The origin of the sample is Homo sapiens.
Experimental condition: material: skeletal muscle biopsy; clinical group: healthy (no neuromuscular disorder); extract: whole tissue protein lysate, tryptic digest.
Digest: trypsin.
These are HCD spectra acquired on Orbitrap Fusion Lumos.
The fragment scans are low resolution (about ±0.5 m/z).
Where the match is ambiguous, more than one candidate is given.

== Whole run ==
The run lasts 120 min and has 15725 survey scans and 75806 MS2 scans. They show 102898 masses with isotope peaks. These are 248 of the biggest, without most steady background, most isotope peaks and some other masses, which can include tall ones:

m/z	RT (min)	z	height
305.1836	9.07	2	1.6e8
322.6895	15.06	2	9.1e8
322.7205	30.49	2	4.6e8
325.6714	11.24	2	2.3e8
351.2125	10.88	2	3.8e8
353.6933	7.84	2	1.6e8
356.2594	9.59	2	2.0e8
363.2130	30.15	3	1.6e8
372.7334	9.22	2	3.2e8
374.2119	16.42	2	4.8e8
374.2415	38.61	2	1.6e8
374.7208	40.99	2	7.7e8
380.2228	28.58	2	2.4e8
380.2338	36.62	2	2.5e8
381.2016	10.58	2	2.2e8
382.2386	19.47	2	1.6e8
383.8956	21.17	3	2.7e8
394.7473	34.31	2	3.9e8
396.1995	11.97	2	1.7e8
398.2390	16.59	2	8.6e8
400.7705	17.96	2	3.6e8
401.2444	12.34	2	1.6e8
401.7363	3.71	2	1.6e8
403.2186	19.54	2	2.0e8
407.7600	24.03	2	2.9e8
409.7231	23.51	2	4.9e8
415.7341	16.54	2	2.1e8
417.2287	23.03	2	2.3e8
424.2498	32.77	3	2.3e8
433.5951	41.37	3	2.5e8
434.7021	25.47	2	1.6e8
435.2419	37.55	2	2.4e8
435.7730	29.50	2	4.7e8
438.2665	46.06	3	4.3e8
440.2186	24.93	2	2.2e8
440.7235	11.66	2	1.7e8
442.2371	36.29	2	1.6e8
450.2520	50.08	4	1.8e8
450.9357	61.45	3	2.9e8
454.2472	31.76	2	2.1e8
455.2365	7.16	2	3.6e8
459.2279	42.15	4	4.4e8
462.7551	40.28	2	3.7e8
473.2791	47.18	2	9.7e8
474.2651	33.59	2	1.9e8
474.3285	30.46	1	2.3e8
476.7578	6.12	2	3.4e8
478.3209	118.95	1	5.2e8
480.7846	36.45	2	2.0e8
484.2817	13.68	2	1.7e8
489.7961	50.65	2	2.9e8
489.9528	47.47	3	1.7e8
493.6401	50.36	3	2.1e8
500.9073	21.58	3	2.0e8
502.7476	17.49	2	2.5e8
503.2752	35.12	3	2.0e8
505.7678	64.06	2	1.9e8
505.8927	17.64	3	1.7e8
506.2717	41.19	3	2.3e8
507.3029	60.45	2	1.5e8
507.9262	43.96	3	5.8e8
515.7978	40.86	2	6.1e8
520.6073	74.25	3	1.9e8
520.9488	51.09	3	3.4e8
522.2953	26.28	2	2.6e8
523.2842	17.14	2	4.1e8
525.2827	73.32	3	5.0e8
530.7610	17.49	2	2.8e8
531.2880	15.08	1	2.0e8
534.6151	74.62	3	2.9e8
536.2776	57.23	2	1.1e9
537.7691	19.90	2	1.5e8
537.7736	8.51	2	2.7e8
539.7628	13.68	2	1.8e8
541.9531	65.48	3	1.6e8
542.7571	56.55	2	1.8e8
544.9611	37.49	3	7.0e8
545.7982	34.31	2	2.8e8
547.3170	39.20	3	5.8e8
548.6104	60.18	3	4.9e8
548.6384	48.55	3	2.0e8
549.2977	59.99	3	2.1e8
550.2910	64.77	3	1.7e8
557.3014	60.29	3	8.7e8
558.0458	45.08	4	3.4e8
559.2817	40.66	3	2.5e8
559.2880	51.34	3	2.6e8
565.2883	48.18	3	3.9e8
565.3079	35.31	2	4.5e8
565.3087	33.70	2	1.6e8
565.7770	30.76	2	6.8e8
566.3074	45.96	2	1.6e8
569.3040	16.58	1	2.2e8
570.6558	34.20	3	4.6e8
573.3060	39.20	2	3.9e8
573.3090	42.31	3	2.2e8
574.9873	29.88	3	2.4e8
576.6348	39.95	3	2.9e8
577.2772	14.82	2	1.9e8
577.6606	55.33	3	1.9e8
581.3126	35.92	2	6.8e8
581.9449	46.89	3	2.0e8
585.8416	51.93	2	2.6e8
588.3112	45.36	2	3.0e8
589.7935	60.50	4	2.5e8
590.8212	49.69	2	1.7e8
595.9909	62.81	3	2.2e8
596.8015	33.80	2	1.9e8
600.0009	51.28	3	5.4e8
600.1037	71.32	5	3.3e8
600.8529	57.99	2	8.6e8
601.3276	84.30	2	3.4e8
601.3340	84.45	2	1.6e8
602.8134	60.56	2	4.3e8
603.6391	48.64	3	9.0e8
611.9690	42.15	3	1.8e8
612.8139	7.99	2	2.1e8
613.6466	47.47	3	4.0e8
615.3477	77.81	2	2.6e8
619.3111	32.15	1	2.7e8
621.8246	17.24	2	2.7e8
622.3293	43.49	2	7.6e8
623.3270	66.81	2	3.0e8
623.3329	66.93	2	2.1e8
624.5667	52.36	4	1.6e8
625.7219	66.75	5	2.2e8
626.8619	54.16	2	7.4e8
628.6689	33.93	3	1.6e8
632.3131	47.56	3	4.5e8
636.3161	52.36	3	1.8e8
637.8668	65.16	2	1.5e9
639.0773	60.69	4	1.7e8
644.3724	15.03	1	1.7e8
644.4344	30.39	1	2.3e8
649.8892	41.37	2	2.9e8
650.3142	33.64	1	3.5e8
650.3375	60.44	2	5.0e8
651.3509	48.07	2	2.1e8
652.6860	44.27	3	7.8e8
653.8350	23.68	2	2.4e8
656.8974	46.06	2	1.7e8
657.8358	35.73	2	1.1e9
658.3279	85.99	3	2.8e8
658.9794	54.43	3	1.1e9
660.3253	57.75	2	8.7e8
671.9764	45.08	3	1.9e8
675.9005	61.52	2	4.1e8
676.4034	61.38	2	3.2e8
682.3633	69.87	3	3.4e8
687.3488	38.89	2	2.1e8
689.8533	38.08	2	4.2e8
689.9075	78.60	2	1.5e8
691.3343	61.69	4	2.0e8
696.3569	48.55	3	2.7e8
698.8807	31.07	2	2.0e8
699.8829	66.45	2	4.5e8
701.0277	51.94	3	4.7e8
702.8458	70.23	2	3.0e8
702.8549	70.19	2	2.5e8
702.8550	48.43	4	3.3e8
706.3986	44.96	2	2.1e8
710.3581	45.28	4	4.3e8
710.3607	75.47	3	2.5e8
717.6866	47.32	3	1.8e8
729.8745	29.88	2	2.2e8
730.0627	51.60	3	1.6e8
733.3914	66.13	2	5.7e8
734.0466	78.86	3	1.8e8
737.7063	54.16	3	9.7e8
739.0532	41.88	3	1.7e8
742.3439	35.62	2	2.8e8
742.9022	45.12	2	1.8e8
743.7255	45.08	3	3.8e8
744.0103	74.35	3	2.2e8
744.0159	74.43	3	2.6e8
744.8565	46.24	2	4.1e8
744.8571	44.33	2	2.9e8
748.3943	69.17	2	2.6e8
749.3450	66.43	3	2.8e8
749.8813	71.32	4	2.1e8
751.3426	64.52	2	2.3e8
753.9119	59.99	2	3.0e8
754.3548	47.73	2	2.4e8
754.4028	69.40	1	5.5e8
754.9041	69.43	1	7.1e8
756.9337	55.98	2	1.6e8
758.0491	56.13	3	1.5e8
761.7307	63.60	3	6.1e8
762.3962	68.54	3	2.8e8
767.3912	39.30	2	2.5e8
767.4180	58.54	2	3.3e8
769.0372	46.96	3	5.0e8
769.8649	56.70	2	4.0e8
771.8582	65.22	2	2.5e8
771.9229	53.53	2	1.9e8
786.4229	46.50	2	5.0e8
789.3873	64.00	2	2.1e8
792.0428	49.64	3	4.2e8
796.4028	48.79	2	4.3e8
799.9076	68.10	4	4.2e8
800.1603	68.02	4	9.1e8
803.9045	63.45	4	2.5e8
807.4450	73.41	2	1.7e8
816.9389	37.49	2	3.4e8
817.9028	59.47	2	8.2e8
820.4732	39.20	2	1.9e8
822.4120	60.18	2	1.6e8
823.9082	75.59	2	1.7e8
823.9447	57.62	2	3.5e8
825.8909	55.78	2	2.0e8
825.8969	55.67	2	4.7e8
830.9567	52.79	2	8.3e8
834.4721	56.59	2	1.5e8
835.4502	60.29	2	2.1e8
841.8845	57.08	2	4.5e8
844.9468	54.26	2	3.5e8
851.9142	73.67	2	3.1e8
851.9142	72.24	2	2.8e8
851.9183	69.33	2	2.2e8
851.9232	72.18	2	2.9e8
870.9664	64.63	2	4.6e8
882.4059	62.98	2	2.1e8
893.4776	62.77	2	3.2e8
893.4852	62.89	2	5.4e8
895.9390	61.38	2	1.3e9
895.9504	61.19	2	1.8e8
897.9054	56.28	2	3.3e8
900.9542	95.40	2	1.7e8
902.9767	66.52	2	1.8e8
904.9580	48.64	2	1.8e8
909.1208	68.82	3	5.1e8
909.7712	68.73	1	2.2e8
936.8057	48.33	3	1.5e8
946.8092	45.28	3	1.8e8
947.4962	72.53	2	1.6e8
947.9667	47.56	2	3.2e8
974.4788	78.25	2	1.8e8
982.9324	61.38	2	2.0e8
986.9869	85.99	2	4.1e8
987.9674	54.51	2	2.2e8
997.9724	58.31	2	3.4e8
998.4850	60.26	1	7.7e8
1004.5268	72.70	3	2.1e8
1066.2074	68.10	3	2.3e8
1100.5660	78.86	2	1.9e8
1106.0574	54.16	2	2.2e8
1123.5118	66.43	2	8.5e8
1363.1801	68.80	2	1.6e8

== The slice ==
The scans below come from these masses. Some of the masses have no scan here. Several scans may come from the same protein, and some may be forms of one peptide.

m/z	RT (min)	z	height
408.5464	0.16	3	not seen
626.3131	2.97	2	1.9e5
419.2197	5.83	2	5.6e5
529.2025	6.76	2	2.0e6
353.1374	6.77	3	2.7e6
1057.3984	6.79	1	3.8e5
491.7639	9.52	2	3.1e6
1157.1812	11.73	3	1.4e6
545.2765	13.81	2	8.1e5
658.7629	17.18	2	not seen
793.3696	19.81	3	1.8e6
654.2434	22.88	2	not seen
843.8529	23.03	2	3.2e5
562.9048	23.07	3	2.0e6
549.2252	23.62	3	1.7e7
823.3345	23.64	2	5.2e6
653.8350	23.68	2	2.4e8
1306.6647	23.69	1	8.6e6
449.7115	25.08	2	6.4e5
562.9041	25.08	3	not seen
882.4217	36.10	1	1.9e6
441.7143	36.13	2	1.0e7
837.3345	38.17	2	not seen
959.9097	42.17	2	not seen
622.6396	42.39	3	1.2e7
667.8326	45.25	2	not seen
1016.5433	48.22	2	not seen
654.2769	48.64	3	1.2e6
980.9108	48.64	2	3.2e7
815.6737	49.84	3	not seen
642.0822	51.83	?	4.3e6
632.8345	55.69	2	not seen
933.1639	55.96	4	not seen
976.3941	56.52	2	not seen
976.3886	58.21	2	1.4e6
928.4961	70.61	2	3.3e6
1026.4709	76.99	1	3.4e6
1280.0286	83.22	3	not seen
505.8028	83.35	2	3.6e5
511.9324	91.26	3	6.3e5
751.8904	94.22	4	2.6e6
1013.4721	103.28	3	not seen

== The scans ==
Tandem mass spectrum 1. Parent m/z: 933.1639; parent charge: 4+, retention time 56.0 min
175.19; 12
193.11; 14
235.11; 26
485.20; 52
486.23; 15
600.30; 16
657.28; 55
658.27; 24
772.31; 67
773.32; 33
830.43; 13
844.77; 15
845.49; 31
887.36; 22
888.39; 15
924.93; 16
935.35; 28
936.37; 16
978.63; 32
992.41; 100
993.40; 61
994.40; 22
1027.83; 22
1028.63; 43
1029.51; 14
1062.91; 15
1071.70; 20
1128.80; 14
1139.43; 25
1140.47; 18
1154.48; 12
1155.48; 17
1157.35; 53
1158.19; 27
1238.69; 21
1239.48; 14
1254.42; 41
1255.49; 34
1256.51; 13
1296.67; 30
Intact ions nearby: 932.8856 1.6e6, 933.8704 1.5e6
Annotated peaks:
y1: 175.19
y3: 485.20
y3 M+1: 486.23
y4: 600.30
y5: 657.28
y5 M+1: 658.27
y6: 772.31
y6 M+1: 773.32
b9: 830.43
b19++: 844.77
b10: 887.36
b10 M+1: 888.39
y7: 935.35
y7 M+1: 936.37
b22++: 978.63
y8: 992.41
y8 M+1: 993.40
b23++: 1027.83
b24-NH3++ or b24-H2O++: 1062.91
b24++: 1071.70
b26++: 1128.80
y9: 1139.43
y9 M+1: 1140.47
b13: 1154.48
y22++: 1155.48
b27++: 1157.35
b28++: 1238.69
y10: 1254.42
y10 M+1: 1255.49
Top candidate: GPQGHQGPAGPP(ox)GPP(ox)GPP(ox)GPP(ox)GVSGGGYDFGYDGDFYR - 55%; other - 45%
Source protein: Collagen alpha-2(I) chain (COL1A2, P08123), if the peptide is right

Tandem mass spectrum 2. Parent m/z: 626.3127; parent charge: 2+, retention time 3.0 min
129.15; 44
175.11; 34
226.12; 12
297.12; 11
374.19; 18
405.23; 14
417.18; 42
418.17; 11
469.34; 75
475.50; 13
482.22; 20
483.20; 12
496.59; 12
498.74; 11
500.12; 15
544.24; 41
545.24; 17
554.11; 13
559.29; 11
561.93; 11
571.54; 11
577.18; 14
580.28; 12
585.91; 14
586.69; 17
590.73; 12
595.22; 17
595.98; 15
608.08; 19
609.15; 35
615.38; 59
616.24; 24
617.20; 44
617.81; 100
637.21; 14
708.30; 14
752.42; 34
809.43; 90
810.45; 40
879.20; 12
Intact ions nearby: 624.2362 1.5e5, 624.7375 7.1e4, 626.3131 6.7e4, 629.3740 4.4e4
Annotated peaks:
y1: 175.11
b3-H2O: 297.12
y4: 374.19
y9++: 405.23
y10++ or y5-H2O: 469.34
b5-H2O: 482.22
b5: 500.12
y6: 544.24
y6 M+1: 545.24
y7: 615.38
y7 M+1: 616.24
precursor-H2O++: 617.20
b6: 637.21
b7: 708.30
y8: 752.42
y9: 809.43
y9 M+1: 810.45
Top candidate: (fo)-NGDKGHAGLAGAR - 80%; other - 20%
Source protein: Collagen alpha-2(I) chain (COL1A2, P08123), if the peptide is right

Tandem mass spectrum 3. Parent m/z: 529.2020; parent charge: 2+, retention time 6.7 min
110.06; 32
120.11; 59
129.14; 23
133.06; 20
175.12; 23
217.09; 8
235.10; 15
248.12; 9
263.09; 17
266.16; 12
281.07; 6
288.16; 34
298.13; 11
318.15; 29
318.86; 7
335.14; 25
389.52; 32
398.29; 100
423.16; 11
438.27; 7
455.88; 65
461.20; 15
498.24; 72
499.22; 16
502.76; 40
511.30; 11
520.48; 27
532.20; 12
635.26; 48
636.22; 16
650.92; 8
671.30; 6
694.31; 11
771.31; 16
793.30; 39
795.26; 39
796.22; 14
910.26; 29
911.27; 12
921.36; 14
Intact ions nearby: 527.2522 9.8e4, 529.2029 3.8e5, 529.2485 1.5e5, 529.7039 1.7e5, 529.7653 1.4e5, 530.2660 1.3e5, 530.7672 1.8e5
Annotated peaks:
immonium H: 110.06
y1: 175.12
a2: 235.10
b2: 263.09
b4++: 281.07
y2-NH3 or y4++: 318.15
y2: 335.14
y5++: 398.29
b3: 423.16
y6++: 455.88
y3: 498.24
y3 M+1: 499.22
precursor-H2O++: 520.48
a4: 532.20
y4: 635.26
y4 M+1: 636.22
y5: 795.26
y5 M+1: 796.22
y6: 910.26
y6 M+1: 911.27
Top candidate: FDC(cam)HYC(cam)R - 99%
Source protein: Isoform 1 of Four and a half LIM domains protein 1 (FHL1, Q13642-1) (or a close relative)

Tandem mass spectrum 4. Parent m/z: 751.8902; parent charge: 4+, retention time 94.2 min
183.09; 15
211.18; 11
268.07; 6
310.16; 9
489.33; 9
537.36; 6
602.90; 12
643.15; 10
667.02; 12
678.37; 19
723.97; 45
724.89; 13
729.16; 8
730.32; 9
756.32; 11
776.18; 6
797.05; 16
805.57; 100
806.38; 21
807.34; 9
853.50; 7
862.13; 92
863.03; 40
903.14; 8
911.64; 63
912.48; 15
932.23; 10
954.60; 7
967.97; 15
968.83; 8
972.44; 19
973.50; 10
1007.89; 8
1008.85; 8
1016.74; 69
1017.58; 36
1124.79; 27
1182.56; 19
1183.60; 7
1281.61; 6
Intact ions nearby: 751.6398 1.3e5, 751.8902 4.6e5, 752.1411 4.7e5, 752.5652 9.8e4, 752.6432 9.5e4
Annotated peaks:
y8++: 489.33
y13+++: 537.36
y10++: 602.90
b6: 643.15
y11++: 667.02
y17+++: 678.37
y12++: 723.97
b7: 756.32
y6: 776.18
y13++: 805.57
y14++: 862.13
y15++: 911.64
b9-H2O: 954.60
y16++: 967.97
b9: 972.44
b9 M+1: 973.50
y17-H2O++ or y17-NH3++: 1007.89
y17++: 1016.74
y19++: 1124.79
b11: 1182.56
b12: 1281.61
Top candidate: FDLGPLLSEPLVLYNQNLSNRPSFNR picked at isotope +1 - 65%; other - 35%
Source protein: Myozenin-1 (MYOZ1, Q9NP98), if the peptide is right

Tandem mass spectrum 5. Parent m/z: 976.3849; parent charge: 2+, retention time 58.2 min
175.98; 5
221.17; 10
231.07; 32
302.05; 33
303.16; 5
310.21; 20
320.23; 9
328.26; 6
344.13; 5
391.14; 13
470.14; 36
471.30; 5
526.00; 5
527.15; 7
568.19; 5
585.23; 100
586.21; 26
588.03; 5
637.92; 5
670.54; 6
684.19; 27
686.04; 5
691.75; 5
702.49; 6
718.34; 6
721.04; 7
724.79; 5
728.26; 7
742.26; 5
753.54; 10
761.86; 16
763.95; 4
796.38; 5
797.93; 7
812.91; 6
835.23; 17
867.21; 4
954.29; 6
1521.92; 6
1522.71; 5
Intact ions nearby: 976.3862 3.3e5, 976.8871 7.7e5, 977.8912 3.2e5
Annotated peaks:
a2: 221.17
b2-H2O: 231.07
b3-H2O: 302.05
y2: 310.21
b3: 320.23
a4: 391.14
y3: 470.14
y3 M+1: 471.30
y4-NH3: 568.19
y4: 585.23
y4 M+1: 586.21
y5: 684.19
y6: 835.23
b8: 954.29
Top candidate: FTAVEDQYYC(triox)VDC(cam)YK - 90%
Source protein: Isoform 1 of Four and a half LIM domains protein 1 (FHL1, Q13642-1) (or a close relative)

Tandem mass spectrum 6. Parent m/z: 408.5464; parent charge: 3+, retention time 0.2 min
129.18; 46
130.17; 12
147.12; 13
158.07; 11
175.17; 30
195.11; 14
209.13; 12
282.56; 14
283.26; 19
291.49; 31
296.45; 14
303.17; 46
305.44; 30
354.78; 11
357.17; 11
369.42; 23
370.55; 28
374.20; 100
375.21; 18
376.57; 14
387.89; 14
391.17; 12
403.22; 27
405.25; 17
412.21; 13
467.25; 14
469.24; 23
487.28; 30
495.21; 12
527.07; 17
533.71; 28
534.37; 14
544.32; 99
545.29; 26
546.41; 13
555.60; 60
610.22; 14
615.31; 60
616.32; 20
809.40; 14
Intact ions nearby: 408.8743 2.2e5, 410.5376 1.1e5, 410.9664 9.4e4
Annotated peaks:
y1-NH3: 158.07
y1: 175.17
y3: 303.17
b6++: 305.44
y4-NH3: 357.17
b8++: 369.42
y12+++: 370.55
y4: 374.20
y4 M+1: 375.21
y8++: 376.57
y9++: 405.25
y10++ or y5-H2O: 469.24
y5: 487.28
y11++: 527.07
y6: 544.32
y6 M+1: 545.29
y12++: 555.60
y7: 615.31
y7 M+1: 616.32
y9: 809.40
Top candidate: NGDKGHAGLAGAR - 99%
Source protein: Collagen alpha-2(I) chain (COL1A2, P08123)

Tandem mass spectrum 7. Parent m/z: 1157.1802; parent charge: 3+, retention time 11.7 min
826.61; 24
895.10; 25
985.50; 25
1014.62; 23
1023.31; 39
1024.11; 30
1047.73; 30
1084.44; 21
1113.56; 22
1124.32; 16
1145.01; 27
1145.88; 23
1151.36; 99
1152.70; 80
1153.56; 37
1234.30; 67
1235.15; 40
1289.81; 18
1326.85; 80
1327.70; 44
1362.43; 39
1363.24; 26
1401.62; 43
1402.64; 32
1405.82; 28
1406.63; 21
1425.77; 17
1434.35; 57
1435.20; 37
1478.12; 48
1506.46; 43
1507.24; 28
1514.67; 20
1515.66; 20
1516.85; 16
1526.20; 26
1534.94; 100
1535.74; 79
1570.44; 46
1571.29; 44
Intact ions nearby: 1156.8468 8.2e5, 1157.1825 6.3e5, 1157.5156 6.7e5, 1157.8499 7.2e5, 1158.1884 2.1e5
Annotated peaks:
y20++: 826.61
y21++: 895.10
y12: 985.50
y23++: 1023.31
y14: 1113.56
y25++: 1124.32
y26++: 1152.70
y27++: 1234.30
y29++: 1326.85
y30++: 1362.43
y18: 1401.62
y18 M+1: 1402.64
y31++: 1405.82
y32++: 1434.35
y33++: 1478.12
y34++: 1506.46
y19: 1514.67
y19 M+1: 1515.66
y35++: 1534.94
y36++: 1570.44
Top candidate: GGSQAGGSGSAGQYGSDQQHHLGSGSGAGGTGGPAGQAGR picked at isotope +1 - 65%; GGSQAGGSGSAGQYGSDQQ(deam)HHLGSGSGAGGTGGPAGQAGR - 10%; GGSQAGGSGSAGQYGSDQ(deam)QHHLGSGSGAGGTGGPAGQAGR - 10%; other - 15%
Source protein: Myozenin-1 (MYOZ1, Q9NP98), if the peptide is right

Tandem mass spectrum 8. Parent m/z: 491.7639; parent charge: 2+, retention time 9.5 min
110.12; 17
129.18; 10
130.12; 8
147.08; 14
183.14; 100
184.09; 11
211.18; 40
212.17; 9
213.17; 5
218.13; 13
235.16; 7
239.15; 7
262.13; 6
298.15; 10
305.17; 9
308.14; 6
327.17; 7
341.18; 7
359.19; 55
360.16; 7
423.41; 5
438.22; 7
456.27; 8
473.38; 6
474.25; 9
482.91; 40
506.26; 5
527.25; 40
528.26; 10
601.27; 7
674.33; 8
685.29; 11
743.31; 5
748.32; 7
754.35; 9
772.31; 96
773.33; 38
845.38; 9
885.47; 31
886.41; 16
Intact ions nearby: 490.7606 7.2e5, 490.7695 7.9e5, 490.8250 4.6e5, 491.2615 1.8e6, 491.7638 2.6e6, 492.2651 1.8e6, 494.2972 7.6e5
Annotated peaks:
y1: 147.08
a2: 183.14
b2: 211.18
y2: 262.13
b3: 298.15
a4: 327.17
y3-H2O: 341.18
y3: 359.19
y3 M+1: 360.16
b5-H2O: 438.22
b5: 456.27
precursor-H2O++: 482.91
y5: 527.25
y5 M+1: 528.26
y7: 685.29
y8-H2O: 754.35
y8: 772.31
y8 M+1: 773.33
y9: 885.47
y9 M+1: 886.41
Top candidate: PLSGTPAPN(deam)K - 99%
Source protein: Myozenin-1 (MYOZ1, Q9NP98)

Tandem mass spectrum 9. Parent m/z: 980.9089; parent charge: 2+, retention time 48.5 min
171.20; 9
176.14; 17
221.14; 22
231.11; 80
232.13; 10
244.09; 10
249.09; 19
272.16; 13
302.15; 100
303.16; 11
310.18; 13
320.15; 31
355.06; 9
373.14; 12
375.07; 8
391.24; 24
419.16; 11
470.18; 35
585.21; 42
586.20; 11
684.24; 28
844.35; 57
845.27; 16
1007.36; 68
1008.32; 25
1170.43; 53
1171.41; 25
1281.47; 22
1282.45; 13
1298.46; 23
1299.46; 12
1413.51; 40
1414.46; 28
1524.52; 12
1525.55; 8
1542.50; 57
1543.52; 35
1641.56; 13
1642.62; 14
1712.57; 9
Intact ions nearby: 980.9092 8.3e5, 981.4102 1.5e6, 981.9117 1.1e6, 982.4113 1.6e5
Against scan 5, the neutral mass is about 9.05 Da heavier. The peaks in common include that scan's b3, y2, y3, y4 and y5. Shifted by that mass: that scan's y6 to 844.35.
Annotated peaks:
a2: 221.14
b2-H2O: 231.11
b2: 249.09
b3-H2O: 302.15
y2: 310.18
b3: 320.15
a4: 391.24
b4: 419.16
y3: 470.18
y4: 585.21
y4 M+1: 586.20
y5: 684.24
y6: 844.35
y6 M+1: 845.27
y7: 1007.36
y7 M+1: 1008.32
y8: 1170.43
y8 M+1: 1171.41
y9-NH3: 1281.47
y9-NH3 M+1: 1282.45
y9: 1298.46
y9 M+1: 1299.46
y10: 1413.51
y10 M+1: 1414.46
y11-H2O: 1524.52
y11: 1542.50
y11 M+1: 1543.52
y12: 1641.56
y12 M+1: 1642.62
y13: 1712.57
Top candidate: FTAVEDQYYC(cam)VDC(cam)YK - 99%
Source protein: Isoform 1 of Four and a half LIM domains protein 1 (FHL1, Q13642-1) (or a close relative)

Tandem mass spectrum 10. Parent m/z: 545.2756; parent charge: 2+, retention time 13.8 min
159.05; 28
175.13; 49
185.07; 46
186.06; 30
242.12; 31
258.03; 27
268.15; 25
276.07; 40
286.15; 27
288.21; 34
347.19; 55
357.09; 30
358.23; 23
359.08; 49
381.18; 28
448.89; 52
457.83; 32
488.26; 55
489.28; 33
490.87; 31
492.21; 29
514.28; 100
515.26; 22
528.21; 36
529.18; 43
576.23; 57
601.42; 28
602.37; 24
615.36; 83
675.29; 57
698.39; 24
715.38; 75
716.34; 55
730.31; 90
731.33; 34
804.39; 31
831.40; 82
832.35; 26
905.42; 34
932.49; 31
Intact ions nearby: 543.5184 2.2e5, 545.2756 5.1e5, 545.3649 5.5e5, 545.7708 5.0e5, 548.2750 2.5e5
Annotated peaks:
y1: 175.13
b2-H2O: 258.03
b2: 276.07
y2-NH3: 286.15
a3: 347.19
b3-H2O: 357.09
y4: 488.26
y5: 601.42
y6-NH3: 698.39
y6: 715.38
Top candidate: (fo)-C(cam)SVNLANKR - 70%; C(cam)S(fo)VNLANKR - 20%
Localization is not certain.
Source protein: Isoform 1 of Four and a half LIM domains protein 1 (FHL1, Q13642-1) (or a close relative)

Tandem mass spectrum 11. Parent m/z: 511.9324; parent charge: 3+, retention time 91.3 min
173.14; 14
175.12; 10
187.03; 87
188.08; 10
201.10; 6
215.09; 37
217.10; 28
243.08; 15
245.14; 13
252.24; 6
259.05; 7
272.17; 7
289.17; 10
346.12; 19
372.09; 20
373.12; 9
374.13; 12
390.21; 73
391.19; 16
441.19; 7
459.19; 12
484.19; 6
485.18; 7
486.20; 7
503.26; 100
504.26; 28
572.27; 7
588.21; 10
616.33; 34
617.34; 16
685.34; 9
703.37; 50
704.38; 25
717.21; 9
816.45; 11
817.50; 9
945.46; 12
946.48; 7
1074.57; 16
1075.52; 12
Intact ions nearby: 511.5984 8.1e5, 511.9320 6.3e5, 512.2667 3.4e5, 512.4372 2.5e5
Annotated peaks:
y1: 175.12
a2: 187.03
b2: 215.09
y4++: 252.24
y2-NH3: 272.17
y2: 289.17
b3: 346.12
y3-H2O: 372.09
y3: 390.21
y3 M+1: 391.19
b4-H2O: 441.19
b4 or b8++: 459.19
y4-H2O: 485.18
y4: 503.26
y4 M+1: 504.26
b10++: 572.27
b5: 588.21
y5: 616.33
y5 M+1: 617.34
y6-H2O: 685.34
y6: 703.37
y6 M+1: 704.38
b6: 717.21
y7: 816.45
y8: 945.46
y8 M+1: 946.48
y9: 1074.57
y9 M+1: 1075.52
Top candidate: DVMLEELSLLTNR picked at isotope +1 - 45%; DVMLEELSLLTN(deam)R - 5%; other - 50%
Either deamidation, or the instrument picked a heavier isotope.
Source protein: Myozenin-1 (MYOZ1, Q9NP98), if the peptide is right

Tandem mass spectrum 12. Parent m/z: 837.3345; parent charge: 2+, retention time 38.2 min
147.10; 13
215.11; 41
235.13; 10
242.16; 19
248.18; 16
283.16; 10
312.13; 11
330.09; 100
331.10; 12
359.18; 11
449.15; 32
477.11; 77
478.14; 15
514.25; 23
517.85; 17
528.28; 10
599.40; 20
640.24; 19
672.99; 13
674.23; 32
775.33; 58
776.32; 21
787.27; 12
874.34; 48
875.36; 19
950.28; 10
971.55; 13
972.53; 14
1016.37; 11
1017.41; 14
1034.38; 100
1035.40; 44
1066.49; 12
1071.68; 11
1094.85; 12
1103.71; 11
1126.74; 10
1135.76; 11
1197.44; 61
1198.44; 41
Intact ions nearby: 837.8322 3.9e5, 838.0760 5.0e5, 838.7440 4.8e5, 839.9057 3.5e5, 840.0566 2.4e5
Annotated peaks:
y1: 147.10
b2: 215.11
y2: 248.18
b3-H2O: 312.13
b3: 330.09
y3-H2O: 359.18
a4: 449.15
b4: 477.11
b4 M+1: 478.14
y4: 514.25
y8++: 517.85
y9++: 599.40
b5: 640.24
y10++: 672.99
y5: 674.23
y6: 775.33
y6 M+1: 776.32
y7: 874.34
y7 M+1: 875.36
y8-H2O: 1016.37
y8-NH3: 1017.41
y8: 1034.38
y8 M+1: 1035.40
y9: 1197.44
y9 M+1: 1198.44
Top candidate: (fo)-GEDFYC(cam)VTC(cam)HETK - 90%
Source protein: Isoform 1 of Four and a half LIM domains protein 1 (FHL1, Q13642-1) (or a close relative)

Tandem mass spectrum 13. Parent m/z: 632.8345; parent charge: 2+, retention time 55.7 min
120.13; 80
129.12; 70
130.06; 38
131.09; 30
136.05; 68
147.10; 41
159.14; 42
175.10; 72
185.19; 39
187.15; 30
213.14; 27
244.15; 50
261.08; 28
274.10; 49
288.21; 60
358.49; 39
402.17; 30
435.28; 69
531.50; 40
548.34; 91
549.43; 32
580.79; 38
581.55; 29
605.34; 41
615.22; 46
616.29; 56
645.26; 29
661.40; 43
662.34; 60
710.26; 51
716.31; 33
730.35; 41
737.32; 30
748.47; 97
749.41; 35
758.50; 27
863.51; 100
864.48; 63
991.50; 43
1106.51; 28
Annotated peaks:
immonium F: 120.13
b2: 159.14
y1: 175.10
b3: 274.10
y2: 288.21
b4: 402.17
y3: 435.28
y4: 548.34
y4 M+1: 549.43
y5: 661.40
y6: 748.47
y6 M+1: 749.41
y7: 863.51
y7 M+1: 864.48
y8: 991.50
y9: 1106.51
Top candidate: TGDQDSILFIR - 90%
Source protein: Myosin-binding protein H (MYBPH, Q13203)

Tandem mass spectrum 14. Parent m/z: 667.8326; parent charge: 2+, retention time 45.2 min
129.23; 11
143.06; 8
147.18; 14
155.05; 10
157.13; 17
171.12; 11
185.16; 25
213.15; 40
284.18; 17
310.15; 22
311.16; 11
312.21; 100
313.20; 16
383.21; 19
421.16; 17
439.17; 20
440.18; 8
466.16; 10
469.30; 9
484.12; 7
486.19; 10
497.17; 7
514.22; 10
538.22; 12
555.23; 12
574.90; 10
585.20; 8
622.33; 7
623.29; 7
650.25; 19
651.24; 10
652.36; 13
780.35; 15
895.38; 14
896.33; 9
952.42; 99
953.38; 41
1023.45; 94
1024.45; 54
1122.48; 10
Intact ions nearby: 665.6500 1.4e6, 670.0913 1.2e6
Annotated peaks:
y1: 147.18
a2: 185.16
b2: 213.15
a3: 284.18
y2: 310.15
b3: 312.21
b4: 383.21
y3-H2O: 421.16
y3: 439.17
y4: 538.22
b6: 555.23
y5: 652.36
y6: 780.35
y7: 895.38
y8: 952.42
y8 M+1: 953.38
y9: 1023.45
y9 M+1: 1024.45
y10: 1122.48
Top candidate: (fo)-AIVAGDQNVEYK - 90%
Source protein: Isoform 1 of Four and a half LIM domains protein 1 (FHL1, Q13642-1) (or a close relative)

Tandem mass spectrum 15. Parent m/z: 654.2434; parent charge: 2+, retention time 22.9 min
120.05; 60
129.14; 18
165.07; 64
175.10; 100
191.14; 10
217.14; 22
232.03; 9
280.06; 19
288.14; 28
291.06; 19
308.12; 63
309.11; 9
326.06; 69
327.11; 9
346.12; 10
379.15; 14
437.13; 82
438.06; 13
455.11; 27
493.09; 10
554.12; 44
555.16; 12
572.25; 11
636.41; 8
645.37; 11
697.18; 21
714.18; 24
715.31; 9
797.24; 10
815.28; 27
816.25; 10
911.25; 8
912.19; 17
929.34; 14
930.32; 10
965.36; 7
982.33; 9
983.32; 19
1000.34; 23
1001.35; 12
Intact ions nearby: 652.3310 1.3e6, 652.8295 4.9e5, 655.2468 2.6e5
Annotated peaks:
y1: 175.10
a2: 280.06
b2-NH3: 291.06
b2: 308.12
y2: 326.06
b3: 379.15
y3-H2O: 437.13
y3: 455.11
b4: 493.09
y4: 554.12
y4 M+1: 555.16
precursor-H2O++: 645.37
y5-NH3: 697.18
y5: 714.18
y5 M+1: 715.31
y6-H2O: 797.24
y6: 815.28
y6 M+1: 816.25
y7: 929.34
y7 M+1: 930.32
b8-NH3: 965.36
b8: 982.33
y8-NH3: 983.32
y8: 1000.34
y8 M+1: 1001.35
Top candidate: FC(cam)ANTC(cam)VEC(triox)R - 90%
Source protein: Isoform 1 of Four and a half LIM domains protein 1 (FHL1, Q13642-1) (or a close relative)

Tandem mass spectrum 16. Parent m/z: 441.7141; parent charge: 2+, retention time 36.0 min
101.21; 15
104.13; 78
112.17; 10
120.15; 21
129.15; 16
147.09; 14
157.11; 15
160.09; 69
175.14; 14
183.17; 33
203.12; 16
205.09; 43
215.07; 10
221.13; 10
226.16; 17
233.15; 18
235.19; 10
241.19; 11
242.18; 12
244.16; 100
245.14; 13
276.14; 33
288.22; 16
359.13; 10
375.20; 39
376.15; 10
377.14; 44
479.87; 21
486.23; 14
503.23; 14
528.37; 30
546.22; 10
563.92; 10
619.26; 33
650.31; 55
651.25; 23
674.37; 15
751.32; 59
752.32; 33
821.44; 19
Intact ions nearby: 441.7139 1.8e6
Annotated peaks:
immonium F: 120.15
y1-H2O: 129.15
y1: 147.09
a2: 205.09
b2-H2O: 215.07
y2-H2O: 226.16
b2: 233.15
y2: 244.16
y3: 375.20
y3 M+1: 376.15
y4-NH3: 486.23
y4: 503.23
y5: 650.31
y5 M+1: 651.25
y6: 751.32
y6 M+1: 752.32
Top candidate: MTFQMPK - 99%
Source protein: Myozenin-1 (MYOZ1, Q9NP98)

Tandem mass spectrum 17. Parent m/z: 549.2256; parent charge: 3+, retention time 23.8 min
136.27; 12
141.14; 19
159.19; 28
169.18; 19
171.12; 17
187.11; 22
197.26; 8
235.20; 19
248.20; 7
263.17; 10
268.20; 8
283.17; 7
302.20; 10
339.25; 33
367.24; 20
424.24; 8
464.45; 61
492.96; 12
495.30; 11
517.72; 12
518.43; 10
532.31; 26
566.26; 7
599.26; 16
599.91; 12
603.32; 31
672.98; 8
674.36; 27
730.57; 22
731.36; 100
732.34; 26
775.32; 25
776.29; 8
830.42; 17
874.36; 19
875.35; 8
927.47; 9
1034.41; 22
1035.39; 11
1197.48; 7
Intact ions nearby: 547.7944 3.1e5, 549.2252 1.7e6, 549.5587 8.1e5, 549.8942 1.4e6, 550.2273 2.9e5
Relative to scan 12, the neutral mass is about 28.00 Da lighter. The peaks in common include that scan's y5, y6, y7, y8, y8++, y9, y9++ and y10++. Shifted by that mass: scan 12's b2 to 187.11, b3 to 302.20.
Annotated peaks:
b2: 187.11
y2: 248.20
b3: 302.20
y8++: 517.72
y9++: 599.26
y10++: 672.98
y5: 674.36
y11++: 730.57
y6: 775.32
y6 M+1: 776.29
y7: 874.36
y7 M+1: 875.35
y8: 1034.41
y8 M+1: 1035.39
y9: 1197.48
Top candidate: GEDFYC(cam)VTC(cam)HETK - 99%
Source protein: Isoform 1 of Four and a half LIM domains protein 1 (FHL1, Q13642-1) (or a close relative)

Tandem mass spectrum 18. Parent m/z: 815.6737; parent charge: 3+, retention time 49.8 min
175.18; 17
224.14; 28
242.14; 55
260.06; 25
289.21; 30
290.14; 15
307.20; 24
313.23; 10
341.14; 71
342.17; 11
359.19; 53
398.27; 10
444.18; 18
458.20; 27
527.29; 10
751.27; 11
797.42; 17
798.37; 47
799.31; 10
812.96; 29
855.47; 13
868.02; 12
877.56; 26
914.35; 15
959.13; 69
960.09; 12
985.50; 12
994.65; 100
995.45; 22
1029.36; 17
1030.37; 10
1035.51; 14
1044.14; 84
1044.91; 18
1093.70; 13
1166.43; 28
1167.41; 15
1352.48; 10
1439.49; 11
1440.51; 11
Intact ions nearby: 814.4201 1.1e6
Annotated peaks:
b3-H2O: 242.14
b3: 260.06
y2-H2O: 289.21
y2: 307.20
b4-H2O: 341.14
b4: 359.19
y3: 444.18
b5: 458.20
y5: 751.27
y12++: 812.96
y13++: 877.56
y6: 914.35
y14++: 959.13
y15-H2O++: 985.50
y15++: 994.65
y7: 1029.36
y7 M+1: 1030.37
y16++: 1044.14
y17++: 1093.70
y8: 1166.43
y8 M+1: 1167.41
y9: 1352.48
y10: 1439.49
y10 M+1: 1440.51
Top candidate: (fo)-GSSVVAYEGQSWHDYC(cam)FHC(cam)K - 75%; GSS(fo)VVAYEGQSWHDYC(cam)FHC(cam)K - 5%; GS(fo)SVVAYEGQSWHDYC(cam)FHC(cam)K - 5%
Localization is not certain.
Source protein: Isoform 1 of Four and a half LIM domains protein 1 (FHL1, Q13642-1) (or a close relative)

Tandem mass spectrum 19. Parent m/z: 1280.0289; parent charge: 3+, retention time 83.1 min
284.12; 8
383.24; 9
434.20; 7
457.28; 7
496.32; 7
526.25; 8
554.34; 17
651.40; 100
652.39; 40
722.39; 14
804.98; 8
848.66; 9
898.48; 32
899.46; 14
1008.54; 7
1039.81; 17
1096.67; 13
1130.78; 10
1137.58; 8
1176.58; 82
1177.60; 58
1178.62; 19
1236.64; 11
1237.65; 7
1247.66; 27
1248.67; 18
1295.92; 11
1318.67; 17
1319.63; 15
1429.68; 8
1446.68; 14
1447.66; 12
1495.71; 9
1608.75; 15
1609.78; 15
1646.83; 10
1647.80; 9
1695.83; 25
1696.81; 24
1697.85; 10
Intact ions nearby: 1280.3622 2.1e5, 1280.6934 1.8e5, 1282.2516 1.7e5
Annotated peaks:
b7-H2O++: 383.24
y5: 457.28
y6: 554.34
y7: 651.40
y7 M+1: 652.39
y8: 722.39
b16++: 804.98
b17++: 848.66
b8: 898.48
b8 M+1: 899.46
y11: 1008.54
b21++: 1039.81
b23-H2O++: 1130.78
b11: 1137.58
y13: 1176.58
y13 M+1: 1177.60
b12: 1236.64
b12 M+1: 1237.65
y14: 1247.66
y14 M+1: 1248.67
b26++: 1295.92
y15: 1318.67
y16-NH3: 1429.68
y16: 1446.68
y16 M+1: 1447.66
b15: 1495.71
b16: 1608.75
b16 M+1: 1609.78
y18: 1646.83
y18 M+1: 1647.80
b17: 1695.83
b17 M+1: 1696.81
Top candidate: YRLPPGVDPAAVTSALSPEGVLSIQAAPASAQAPPPAAAK picked at isotope +1 - 40%; other - 60%
Source protein: Heat shock protein beta-6 (HSPB6, O14558), if the peptide is right

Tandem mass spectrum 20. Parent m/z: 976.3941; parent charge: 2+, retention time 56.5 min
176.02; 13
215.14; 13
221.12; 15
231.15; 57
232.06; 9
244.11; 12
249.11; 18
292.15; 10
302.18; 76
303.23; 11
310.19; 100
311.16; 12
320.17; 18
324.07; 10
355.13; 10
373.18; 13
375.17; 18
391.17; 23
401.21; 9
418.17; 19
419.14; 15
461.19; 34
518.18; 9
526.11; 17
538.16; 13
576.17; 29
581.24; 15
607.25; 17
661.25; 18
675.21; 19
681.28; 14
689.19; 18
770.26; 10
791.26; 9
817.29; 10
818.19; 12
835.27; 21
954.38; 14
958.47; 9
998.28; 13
Same precursor as scan 5, but 2 min earlier. A modification may sit on another residue here, which would move the fragments between the two sites. The peaks in common include scan 5's b3, b8, y2 and y6.
Annotated peaks:
a2: 221.12
b2-H2O: 231.15
b2: 249.11
a3 or y2-H2O: 292.15
b3-H2O: 302.18
y2: 310.19
b3: 320.17
a4: 391.17
b4-H2O: 401.21
y3: 461.19
y4: 576.17
y8++: 581.24
y5: 675.21
b7: 791.26
y6-H2O or y12++: 817.29
y6: 835.27
b8: 954.38
y7: 998.28
Top candidate: FTAVEDQYYC(cam)VDC(triox)YK - 90%
Source protein: Isoform 1 of Four and a half LIM domains protein 1 (FHL1, Q13642-1) (or a close relative)

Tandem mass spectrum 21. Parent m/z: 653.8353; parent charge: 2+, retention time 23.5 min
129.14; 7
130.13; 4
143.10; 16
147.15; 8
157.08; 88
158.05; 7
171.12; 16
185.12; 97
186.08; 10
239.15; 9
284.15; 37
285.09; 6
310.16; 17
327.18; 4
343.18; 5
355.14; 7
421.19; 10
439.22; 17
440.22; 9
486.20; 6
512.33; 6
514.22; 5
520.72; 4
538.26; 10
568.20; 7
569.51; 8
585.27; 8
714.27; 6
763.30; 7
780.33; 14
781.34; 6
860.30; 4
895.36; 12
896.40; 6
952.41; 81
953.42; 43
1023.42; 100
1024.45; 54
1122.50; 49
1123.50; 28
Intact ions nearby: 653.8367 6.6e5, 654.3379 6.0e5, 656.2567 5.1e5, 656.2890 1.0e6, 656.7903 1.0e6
Compared with scan 14, this peptide measures about 27.99 Da lighter. Recurring here: scan 14's y2, y3, y4, y6, y7, y8, y9 and y10. Shifted by that mass: that scan's b2 to 185.12, b3 to 284.15, b4 to 355.14.
Annotated peaks:
y1-H2O: 129.14
y1: 147.15
a2: 157.08
b2: 185.12
b3: 284.15
y2: 310.16
a4: 327.18
b4: 355.14
y3-H2O: 421.19
y3: 439.22
y9++: 512.33
y4: 538.26
y6-NH3: 763.30
y6: 780.33
y6 M+1: 781.34
y7: 895.36
y7 M+1: 896.40
y8: 952.41
y8 M+1: 953.42
y9: 1023.42
y9 M+1: 1024.45
y10: 1122.50
y10 M+1: 1123.50
Top candidate: AIVAGDQNVEYK - 99%
Source protein: Isoform 1 of Four and a half LIM domains protein 1 (FHL1, Q13642-1) (or a close relative)

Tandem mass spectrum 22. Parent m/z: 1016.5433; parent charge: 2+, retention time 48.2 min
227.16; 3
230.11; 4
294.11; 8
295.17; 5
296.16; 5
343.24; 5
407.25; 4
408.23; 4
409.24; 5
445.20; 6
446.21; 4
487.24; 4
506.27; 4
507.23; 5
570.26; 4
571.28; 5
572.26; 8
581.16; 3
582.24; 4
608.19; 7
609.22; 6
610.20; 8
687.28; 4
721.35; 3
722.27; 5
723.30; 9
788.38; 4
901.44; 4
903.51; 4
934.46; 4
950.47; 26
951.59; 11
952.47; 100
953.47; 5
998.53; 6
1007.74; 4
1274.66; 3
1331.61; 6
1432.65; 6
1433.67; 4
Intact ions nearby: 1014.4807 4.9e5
Annotated peaks:
b2: 227.16
y4: 445.20
b4: 487.24
a5: 572.26
b5-H2O: 582.24
y9: 903.51
y13: 1274.66
y14: 1331.61
y15: 1432.65
y15 M+1: 1433.67
Top candidate: LIMELTGGGQESSGLNLGKK - 90%
Source protein: Myozenin-1 (MYOZ1, Q9NP98)

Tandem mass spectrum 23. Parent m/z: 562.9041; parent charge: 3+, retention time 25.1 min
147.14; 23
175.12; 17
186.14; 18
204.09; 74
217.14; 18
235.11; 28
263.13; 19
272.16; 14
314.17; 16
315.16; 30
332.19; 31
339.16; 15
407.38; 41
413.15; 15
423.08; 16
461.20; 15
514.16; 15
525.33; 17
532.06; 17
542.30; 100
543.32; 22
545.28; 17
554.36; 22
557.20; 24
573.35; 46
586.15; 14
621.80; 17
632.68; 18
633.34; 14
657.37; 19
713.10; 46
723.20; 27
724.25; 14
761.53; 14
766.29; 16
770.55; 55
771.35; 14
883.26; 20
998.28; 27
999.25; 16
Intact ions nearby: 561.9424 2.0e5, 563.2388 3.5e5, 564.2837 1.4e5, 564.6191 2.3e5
Compared with scan 3, this peptide measures about 629.30 Da heavier. Shared peaks include that scan's b2 and b3. Moved by the same mass, divided by the ion's charge: scan 3's y5++ to 713.10 (y11++ here), y6++ to 770.55 (y12++ here).
Annotated peaks:
y1: 147.14
y2-H2O: 186.14
y2: 204.09
a2: 235.11
b2: 263.13
y7+++ or y5++: 272.16
y3-H2O: 314.17
y3-NH3: 315.16
y3: 332.19
y7++: 407.38
b3: 423.08
y12+++ or b12+++: 514.16
y5-NH3: 525.33
y5: 542.30
y5 M+1: 543.32
precursor-H2O+++: 557.20
b8++: 573.35
b9++: 621.80
y10++: 632.68
y6: 657.37
y11++: 713.10
b5: 723.20
b5 M+1: 724.25
y12++: 770.55
Top candidate: FDC(cam)HYC(triox)RDPLQGK - 85%; other - 15%
Source protein: Isoform 1 of Four and a half LIM domains protein 1 (FHL1, Q13642-1) (or a close relative)

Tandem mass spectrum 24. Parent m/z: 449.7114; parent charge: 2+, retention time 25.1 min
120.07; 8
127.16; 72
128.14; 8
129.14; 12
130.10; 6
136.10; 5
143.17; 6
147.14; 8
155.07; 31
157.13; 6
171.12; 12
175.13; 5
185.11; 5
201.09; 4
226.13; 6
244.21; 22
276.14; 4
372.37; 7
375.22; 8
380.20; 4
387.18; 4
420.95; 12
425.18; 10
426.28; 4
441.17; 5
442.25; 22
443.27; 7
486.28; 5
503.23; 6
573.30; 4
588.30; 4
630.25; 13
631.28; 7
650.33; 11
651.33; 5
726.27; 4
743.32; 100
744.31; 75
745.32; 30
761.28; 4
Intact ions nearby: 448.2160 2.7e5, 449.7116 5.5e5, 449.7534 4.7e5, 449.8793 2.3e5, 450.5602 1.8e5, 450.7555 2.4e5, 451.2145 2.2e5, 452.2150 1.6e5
Against scan 16, the neutral mass is about 15.99 Da heavier. The peaks in common include that scan's y1, y2, y3, y4 and y5.
Annotated peaks:
y1-H2O: 129.14
y1: 147.14
y2-H2O: 226.13
y2: 244.21
y3: 375.22
y4-NH3: 486.28
y4: 503.23
y5: 650.33
y5 M+1: 651.33
Top candidate: M(ox)TFQMPK - 90%
Source protein: Myozenin-1 (MYOZ1, Q9NP98)

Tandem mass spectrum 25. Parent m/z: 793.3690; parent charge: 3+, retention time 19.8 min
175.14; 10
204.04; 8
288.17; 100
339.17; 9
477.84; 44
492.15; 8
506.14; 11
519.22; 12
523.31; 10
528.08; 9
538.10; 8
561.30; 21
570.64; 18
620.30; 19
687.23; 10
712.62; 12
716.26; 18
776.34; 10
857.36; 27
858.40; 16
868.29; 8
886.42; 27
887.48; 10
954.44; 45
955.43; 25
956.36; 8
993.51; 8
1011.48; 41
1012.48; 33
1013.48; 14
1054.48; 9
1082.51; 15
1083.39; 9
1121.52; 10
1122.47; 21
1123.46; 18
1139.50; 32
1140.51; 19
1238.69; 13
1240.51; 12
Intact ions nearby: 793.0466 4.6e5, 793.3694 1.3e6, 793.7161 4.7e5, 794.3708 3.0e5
Annotated peaks:
y2: 204.04
b3: 288.17
y10++: 477.84
y11++: 506.14
y5: 519.22
b14++: 620.30
b16++: 712.62
y9: 857.36
y9 M+1: 858.40
y19++: 868.29
y10: 954.44
y10 M+1: 955.43
y11-H2O: 993.51
y11: 1011.48
y11 M+1: 1012.48
y12-H2O: 1121.52
y12-NH3: 1122.47
y12-NH3 M+1: 1123.46
y12: 1139.50
y12 M+1: 1140.51
Top candidate: GE(me)SGNKGEPGSAGPQGPPGPSGEEGK - 20%; GESGNK(me)GEPGSAGPQGPPGPSGEEGK - 10%; GESGNKGE(me)PGSAGPQGPPGPSGEEGK - 5%; other - 65%
Localization is not certain.
Source protein: Collagen alpha-2(I) chain (COL1A2, P08123), if the peptide is right

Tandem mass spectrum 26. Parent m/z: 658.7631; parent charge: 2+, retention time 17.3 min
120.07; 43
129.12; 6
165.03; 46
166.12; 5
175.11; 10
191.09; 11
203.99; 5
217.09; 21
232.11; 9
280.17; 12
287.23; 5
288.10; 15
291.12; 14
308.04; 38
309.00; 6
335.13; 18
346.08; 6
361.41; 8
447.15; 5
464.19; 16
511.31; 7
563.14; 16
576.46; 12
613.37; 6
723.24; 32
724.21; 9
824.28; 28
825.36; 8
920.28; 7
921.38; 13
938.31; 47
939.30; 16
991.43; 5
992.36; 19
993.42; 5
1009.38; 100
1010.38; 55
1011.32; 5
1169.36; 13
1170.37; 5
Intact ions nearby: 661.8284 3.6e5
Compared with scan 15, the neutral mass is about 9.04 Da heavier. Recurring here: that scan's b2 and y1. Shifted by that mass: that scan's y2 to 335.13, y3 to 464.19, y4 to 563.14, y5 to 723.24, y6 to 824.28.
Annotated peaks:
y1: 175.11
a2: 280.17
b2: 308.04
y2: 335.13
y3-NH3: 447.15
y3: 464.19
y4: 563.14
y5: 723.24
y5 M+1: 724.21
y6: 824.28
y7-H2O: 920.28
y7-NH3: 921.38
y7: 938.31
y7 M+1: 939.30
y8-H2O: 991.43
y8-NH3: 992.36
y8-NH3 M+1: 993.42
y8: 1009.38
y8 M+1: 1010.38
y9: 1169.36
y9 M+1: 1170.37
Top candidate: FC(cam)ANTC(cam)VEC(cam)R - 99%
Source protein: Isoform 1 of Four and a half LIM domains protein 1 (FHL1, Q13642-1) (or a close relative)

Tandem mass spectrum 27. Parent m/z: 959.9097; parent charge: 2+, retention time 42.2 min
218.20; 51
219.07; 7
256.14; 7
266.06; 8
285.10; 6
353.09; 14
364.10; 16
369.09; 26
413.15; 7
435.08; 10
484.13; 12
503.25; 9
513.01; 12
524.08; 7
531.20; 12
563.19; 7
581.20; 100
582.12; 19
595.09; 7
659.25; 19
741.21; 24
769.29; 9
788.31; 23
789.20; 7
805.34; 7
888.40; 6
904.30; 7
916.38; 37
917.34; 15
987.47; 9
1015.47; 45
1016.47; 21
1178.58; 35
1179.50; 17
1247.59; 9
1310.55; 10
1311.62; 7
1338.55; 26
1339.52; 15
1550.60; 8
Annotated peaks:
y2: 218.20
y3: 369.09
y4: 484.13
a4: 503.25
b4: 531.20
y5-H2O: 563.19
y5: 581.20
y5 M+1: 582.12
b5: 659.25
y6: 741.21
b6: 788.31
b6 M+1: 789.20
a7: 888.40
y7: 904.30
b7: 916.38
b7 M+1: 917.34
a8: 987.47
b8: 1015.47
b8 M+1: 1016.47
b9: 1178.58
b9 M+1: 1179.50
a10: 1310.55
b10: 1338.55
b10 M+1: 1339.52
b12: 1550.60
Top candidate: FVFHQEQVYC(cam)PDC(triox)AK - 85%; other - 15%
Source protein: Isoform 1 of Four and a half LIM domains protein 1 (FHL1, Q13642-1) (or a close relative)

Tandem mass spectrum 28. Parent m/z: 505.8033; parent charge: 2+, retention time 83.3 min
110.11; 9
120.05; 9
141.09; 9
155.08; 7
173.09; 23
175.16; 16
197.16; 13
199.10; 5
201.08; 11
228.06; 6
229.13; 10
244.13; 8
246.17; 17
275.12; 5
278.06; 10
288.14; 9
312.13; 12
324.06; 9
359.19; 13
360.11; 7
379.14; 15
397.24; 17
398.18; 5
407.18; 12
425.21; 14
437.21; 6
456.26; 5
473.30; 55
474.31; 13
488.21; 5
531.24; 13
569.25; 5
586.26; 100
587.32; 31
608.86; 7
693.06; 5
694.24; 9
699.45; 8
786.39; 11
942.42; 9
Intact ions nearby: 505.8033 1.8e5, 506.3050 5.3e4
Annotated peaks:
immonium H: 110.11
y1: 175.16
b2: 228.06
y2: 312.13
b3: 359.19
y3-H2O: 407.18
y3: 425.21
b4-NH3: 456.26
b4: 473.30
b4 M+1: 474.31
b5-NH3: 569.25
b5: 586.26
b5 M+1: 587.32
b6: 699.45
Top candidate: KVMNILHR - 90%
Source protein: NADH-ubiquinone oxidoreductase 75 kDa subunit, mitochondrial (NDUFS1, P28331)

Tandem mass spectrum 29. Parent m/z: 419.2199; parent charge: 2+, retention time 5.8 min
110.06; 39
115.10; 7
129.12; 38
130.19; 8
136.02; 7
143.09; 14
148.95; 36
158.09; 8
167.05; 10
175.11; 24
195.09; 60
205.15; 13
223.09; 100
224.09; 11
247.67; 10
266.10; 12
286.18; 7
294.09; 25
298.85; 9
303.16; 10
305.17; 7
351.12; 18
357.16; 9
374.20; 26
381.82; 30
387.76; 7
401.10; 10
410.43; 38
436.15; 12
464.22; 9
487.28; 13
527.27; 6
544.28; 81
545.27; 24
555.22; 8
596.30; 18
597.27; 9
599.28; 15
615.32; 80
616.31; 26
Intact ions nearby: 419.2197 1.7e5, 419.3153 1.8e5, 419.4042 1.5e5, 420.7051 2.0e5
Compared with scan 6, the neutral mass is about 386.19 Da lighter. The peaks in common include scan 6's y1, y3, y4, y5, y6 and y7.
Annotated peaks:
immonium H: 110.06
y1-NH3: 158.09
y1: 175.11
a2: 195.09
b2-H2O: 205.15
b2: 223.09
a3: 266.10
y3-NH3: 286.18
b3: 294.09
y3: 303.16
b4: 351.12
y4-NH3: 357.16
y4: 374.20
precursor-H2O++: 410.43
b5: 464.22
y5: 487.28
y6-NH3: 527.27
y6: 544.28
y6 M+1: 545.27
y7: 615.32
y7 M+1: 616.31
Top candidate: (fo)-GHAGLAGAR - 85%; other - 15%
Source protein: Collagen alpha-2(I) chain (COL1A2, P08123)

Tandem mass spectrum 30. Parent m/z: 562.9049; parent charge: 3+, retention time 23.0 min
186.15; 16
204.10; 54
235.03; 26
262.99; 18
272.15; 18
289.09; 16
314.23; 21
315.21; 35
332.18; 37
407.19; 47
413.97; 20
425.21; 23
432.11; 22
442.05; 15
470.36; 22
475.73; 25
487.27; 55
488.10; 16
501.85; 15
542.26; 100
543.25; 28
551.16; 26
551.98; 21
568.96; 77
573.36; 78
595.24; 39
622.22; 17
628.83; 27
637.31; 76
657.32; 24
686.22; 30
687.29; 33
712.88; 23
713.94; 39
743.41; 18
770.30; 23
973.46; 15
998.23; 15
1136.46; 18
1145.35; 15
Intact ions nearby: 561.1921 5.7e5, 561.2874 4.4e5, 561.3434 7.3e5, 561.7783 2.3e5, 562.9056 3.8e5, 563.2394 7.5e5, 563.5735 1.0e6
Same precursor as scan 23, but 2 min earlier. A modification may sit on another residue here, which would move the fragments between the two sites. The peaks in common include scan 23's b9++, y2, y3, y5, y6, y7++, y11++ and y12++.
Annotated peaks:
y2-H2O: 186.15
y2: 204.10
a2: 235.03
b2: 262.99
y7+++ or y5++: 272.15
y3-H2O: 314.23
y3: 332.18
y7++: 407.19
b3: 413.97
y10+++: 425.21
y11+++: 475.73
y8++: 487.27
y5: 542.26
y5 M+1: 543.25
b4: 551.16
y9++: 568.96
b8++: 573.36
b9++: 622.22
y10++: 637.31
y6: 657.32
a5: 686.22
y11++: 712.88
y12++: 770.30
y8: 973.46
y9: 1136.46
b8: 1145.35
Top candidate: FDC(triox)HYC(cam)RDPLQGK - 90%
Source protein: Isoform 1 of Four and a half LIM domains protein 1 (FHL1, Q13642-1) (or a close relative)

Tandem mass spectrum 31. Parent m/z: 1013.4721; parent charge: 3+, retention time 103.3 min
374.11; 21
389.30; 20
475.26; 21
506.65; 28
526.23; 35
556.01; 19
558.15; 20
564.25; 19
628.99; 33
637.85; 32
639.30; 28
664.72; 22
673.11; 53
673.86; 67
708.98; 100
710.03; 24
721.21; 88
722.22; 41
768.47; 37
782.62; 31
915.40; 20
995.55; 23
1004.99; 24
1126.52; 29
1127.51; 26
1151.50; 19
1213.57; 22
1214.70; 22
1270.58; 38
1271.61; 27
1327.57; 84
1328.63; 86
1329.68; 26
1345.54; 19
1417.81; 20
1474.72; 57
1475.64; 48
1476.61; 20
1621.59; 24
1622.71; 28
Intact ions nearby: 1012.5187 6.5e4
Annotated peaks:
y8++: 506.65
y4: 526.23
b10++ or y9++: 564.25
b11++: 637.85
y5: 639.30
b12++: 673.11
b13++: 708.98
b6: 721.21
b6 M+1: 722.22
y6: 768.47
b14++: 782.62
y7: 915.40
y8-NH3: 995.55
y9: 1126.52
y10: 1213.57
y11: 1270.58
y11 M+1: 1271.61
y12: 1327.57
y12 M+1: 1328.63
b12: 1345.54
y13: 1474.72
y13 M+1: 1475.64
y14: 1621.59
y14 M+1: 1622.71
Top candidate: YTFHGDPHATFAAFFGGSNPFEIFFGR picked at isotope +1 - 65%; YTFHGDPHATFAAFFGGSN(deam)PFEIFFGR - 20%; other - 15%
Either deamidation, or the instrument picked a heavier isotope.
Source protein: DnaJ homolog subfamily B member 4 (DNAJB4, Q9UDY4)

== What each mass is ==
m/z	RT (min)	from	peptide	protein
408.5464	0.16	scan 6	NGDKGHAGLAGAR	COL1A2
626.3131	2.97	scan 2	(fo)-NGDKGHAGLAGAR (uncertain)	COL1A2, if the peptide is right
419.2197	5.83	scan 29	(fo)-GHAGLAGAR	COL1A2
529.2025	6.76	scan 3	FDC(cam)HYC(cam)R	FHL1 (or a close relative)
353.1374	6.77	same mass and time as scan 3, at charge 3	FDC(cam)HYC(cam)R	FHL1 (or a close relative)
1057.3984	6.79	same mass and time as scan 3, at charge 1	FDC(cam)HYC(cam)R	FHL1 (or a close relative)
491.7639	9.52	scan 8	PLSGTPAPN(deam)K	MYOZ1
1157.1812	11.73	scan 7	GGSQAGGSGSAGQYGSDQQHHLGSGSGAGGTGGPAGQAGR picked at isotope +1 (uncertain)	MYOZ1, if the peptide is right
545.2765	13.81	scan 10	(fo)-C(cam)SVNLANKR (site uncertain)	FHL1 (or a close relative)
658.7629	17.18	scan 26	FC(cam)ANTC(cam)VEC(cam)R	FHL1 (or a close relative)
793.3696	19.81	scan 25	GE(me)SGNKGEPGSAGPQGPPGPSGEEGK (only a guess)	COL1A2, if the peptide is right
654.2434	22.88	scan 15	FC(cam)ANTC(cam)VEC(triox)R	FHL1 (or a close relative)
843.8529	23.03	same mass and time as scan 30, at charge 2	FDC(triox)HYC(cam)RDPLQGK	FHL1 (or a close relative)
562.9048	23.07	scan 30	FDC(triox)HYC(cam)RDPLQGK	FHL1 (or a close relative)
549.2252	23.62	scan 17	GEDFYC(cam)VTC(cam)HETK	FHL1 (or a close relative)
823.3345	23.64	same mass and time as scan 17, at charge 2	GEDFYC(cam)VTC(cam)HETK	FHL1 (or a close relative)
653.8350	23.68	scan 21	AIVAGDQNVEYK	FHL1 (or a close relative)
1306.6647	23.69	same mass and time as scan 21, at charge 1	AIVAGDQNVEYK	FHL1 (or a close relative)
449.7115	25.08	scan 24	M(ox)TFQMPK	MYOZ1
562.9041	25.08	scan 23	FDC(cam)HYC(triox)RDPLQGK	FHL1 (or a close relative)
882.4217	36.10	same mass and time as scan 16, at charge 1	MTFQMPK	MYOZ1
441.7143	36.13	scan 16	MTFQMPK	MYOZ1
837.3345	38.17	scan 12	(fo)-GEDFYC(cam)VTC(cam)HETK	FHL1 (or a close relative)
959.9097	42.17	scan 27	FVFHQEQVYC(cam)PDC(triox)AK	FHL1 (or a close relative)
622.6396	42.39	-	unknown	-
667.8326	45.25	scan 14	(fo)-AIVAGDQNVEYK	FHL1 (or a close relative)
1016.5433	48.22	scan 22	LIMELTGGGQESSGLNLGKK	MYOZ1
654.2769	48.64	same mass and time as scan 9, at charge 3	FTAVEDQYYC(cam)VDC(cam)YK	FHL1 (or a close relative)
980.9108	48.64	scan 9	FTAVEDQYYC(cam)VDC(cam)YK	FHL1 (or a close relative)
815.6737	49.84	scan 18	(fo)-GSSVVAYEGQSWHDYC(cam)FHC(cam)K (site uncertain)	FHL1 (or a close relative)
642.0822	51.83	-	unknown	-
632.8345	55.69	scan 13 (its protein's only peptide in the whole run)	TGDQDSILFIR	MYBPH (rests on one peptide)
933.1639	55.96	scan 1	GPQGHQGPAGPP(ox)GPP(ox)GPP(ox)GPP(ox)GVSGGGYDFGYDGDFYR (uncertain)	COL1A2, if the peptide is right
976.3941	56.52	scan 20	FTAVEDQYYC(cam)VDC(triox)YK	FHL1 (or a close relative)
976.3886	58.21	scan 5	FTAVEDQYYC(triox)VDC(cam)YK	FHL1 (or a close relative)
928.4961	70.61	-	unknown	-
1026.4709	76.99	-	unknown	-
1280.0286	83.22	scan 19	YRLPPGVDPAAVTSALSPEGVLSIQAAPASAQAPPPAAAK picked at isotope +1 (only a guess)	HSPB6, if the peptide is right
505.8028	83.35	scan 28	KVMNILHR	NDUFS1
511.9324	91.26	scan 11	DVMLEELSLLTNR picked at isotope +1 (only a guess)	MYOZ1, if the peptide is right
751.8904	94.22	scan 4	FDLGPLLSEPLVLYNQNLSNRPSFNR picked at isotope +1 (uncertain)	MYOZ1, if the peptide is right
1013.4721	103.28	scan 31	YTFHGDPHATFAAFFGGSNPFEIFFGR picked at isotope +1 (uncertain)	DNAJB4

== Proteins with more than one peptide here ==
- Scans 3, 5, 9, 10, 12, 14, 15, 17, 18, 20, 21, 23, 26, 27 and 30: 9 peptides of Isoform 1 of Four and a half LIM domains protein 1 (FHL1, Q13642-1). These scans cover residues 5-17, 35-44, 107-118, 145-157, 200-214, 234-253 and 255-278 of its 280 residues. Each could also come from a close relative.
- Scans 6 and 29: 2 peptides of Collagen alpha-2(I) chain (COL1A2, P08123). These scans cover residues 507-519 of its 1366 residues. Scans 1, 2 and 25 may belong here too.
- Scans 8, 16, 22 and 24: 3 peptides of Myozenin-1 (MYOZ1, Q9NP98). These scans cover residues 2-11, 18-37 and 238-244 of its 299 residues. Scans 4, 7 and 11 may belong here too.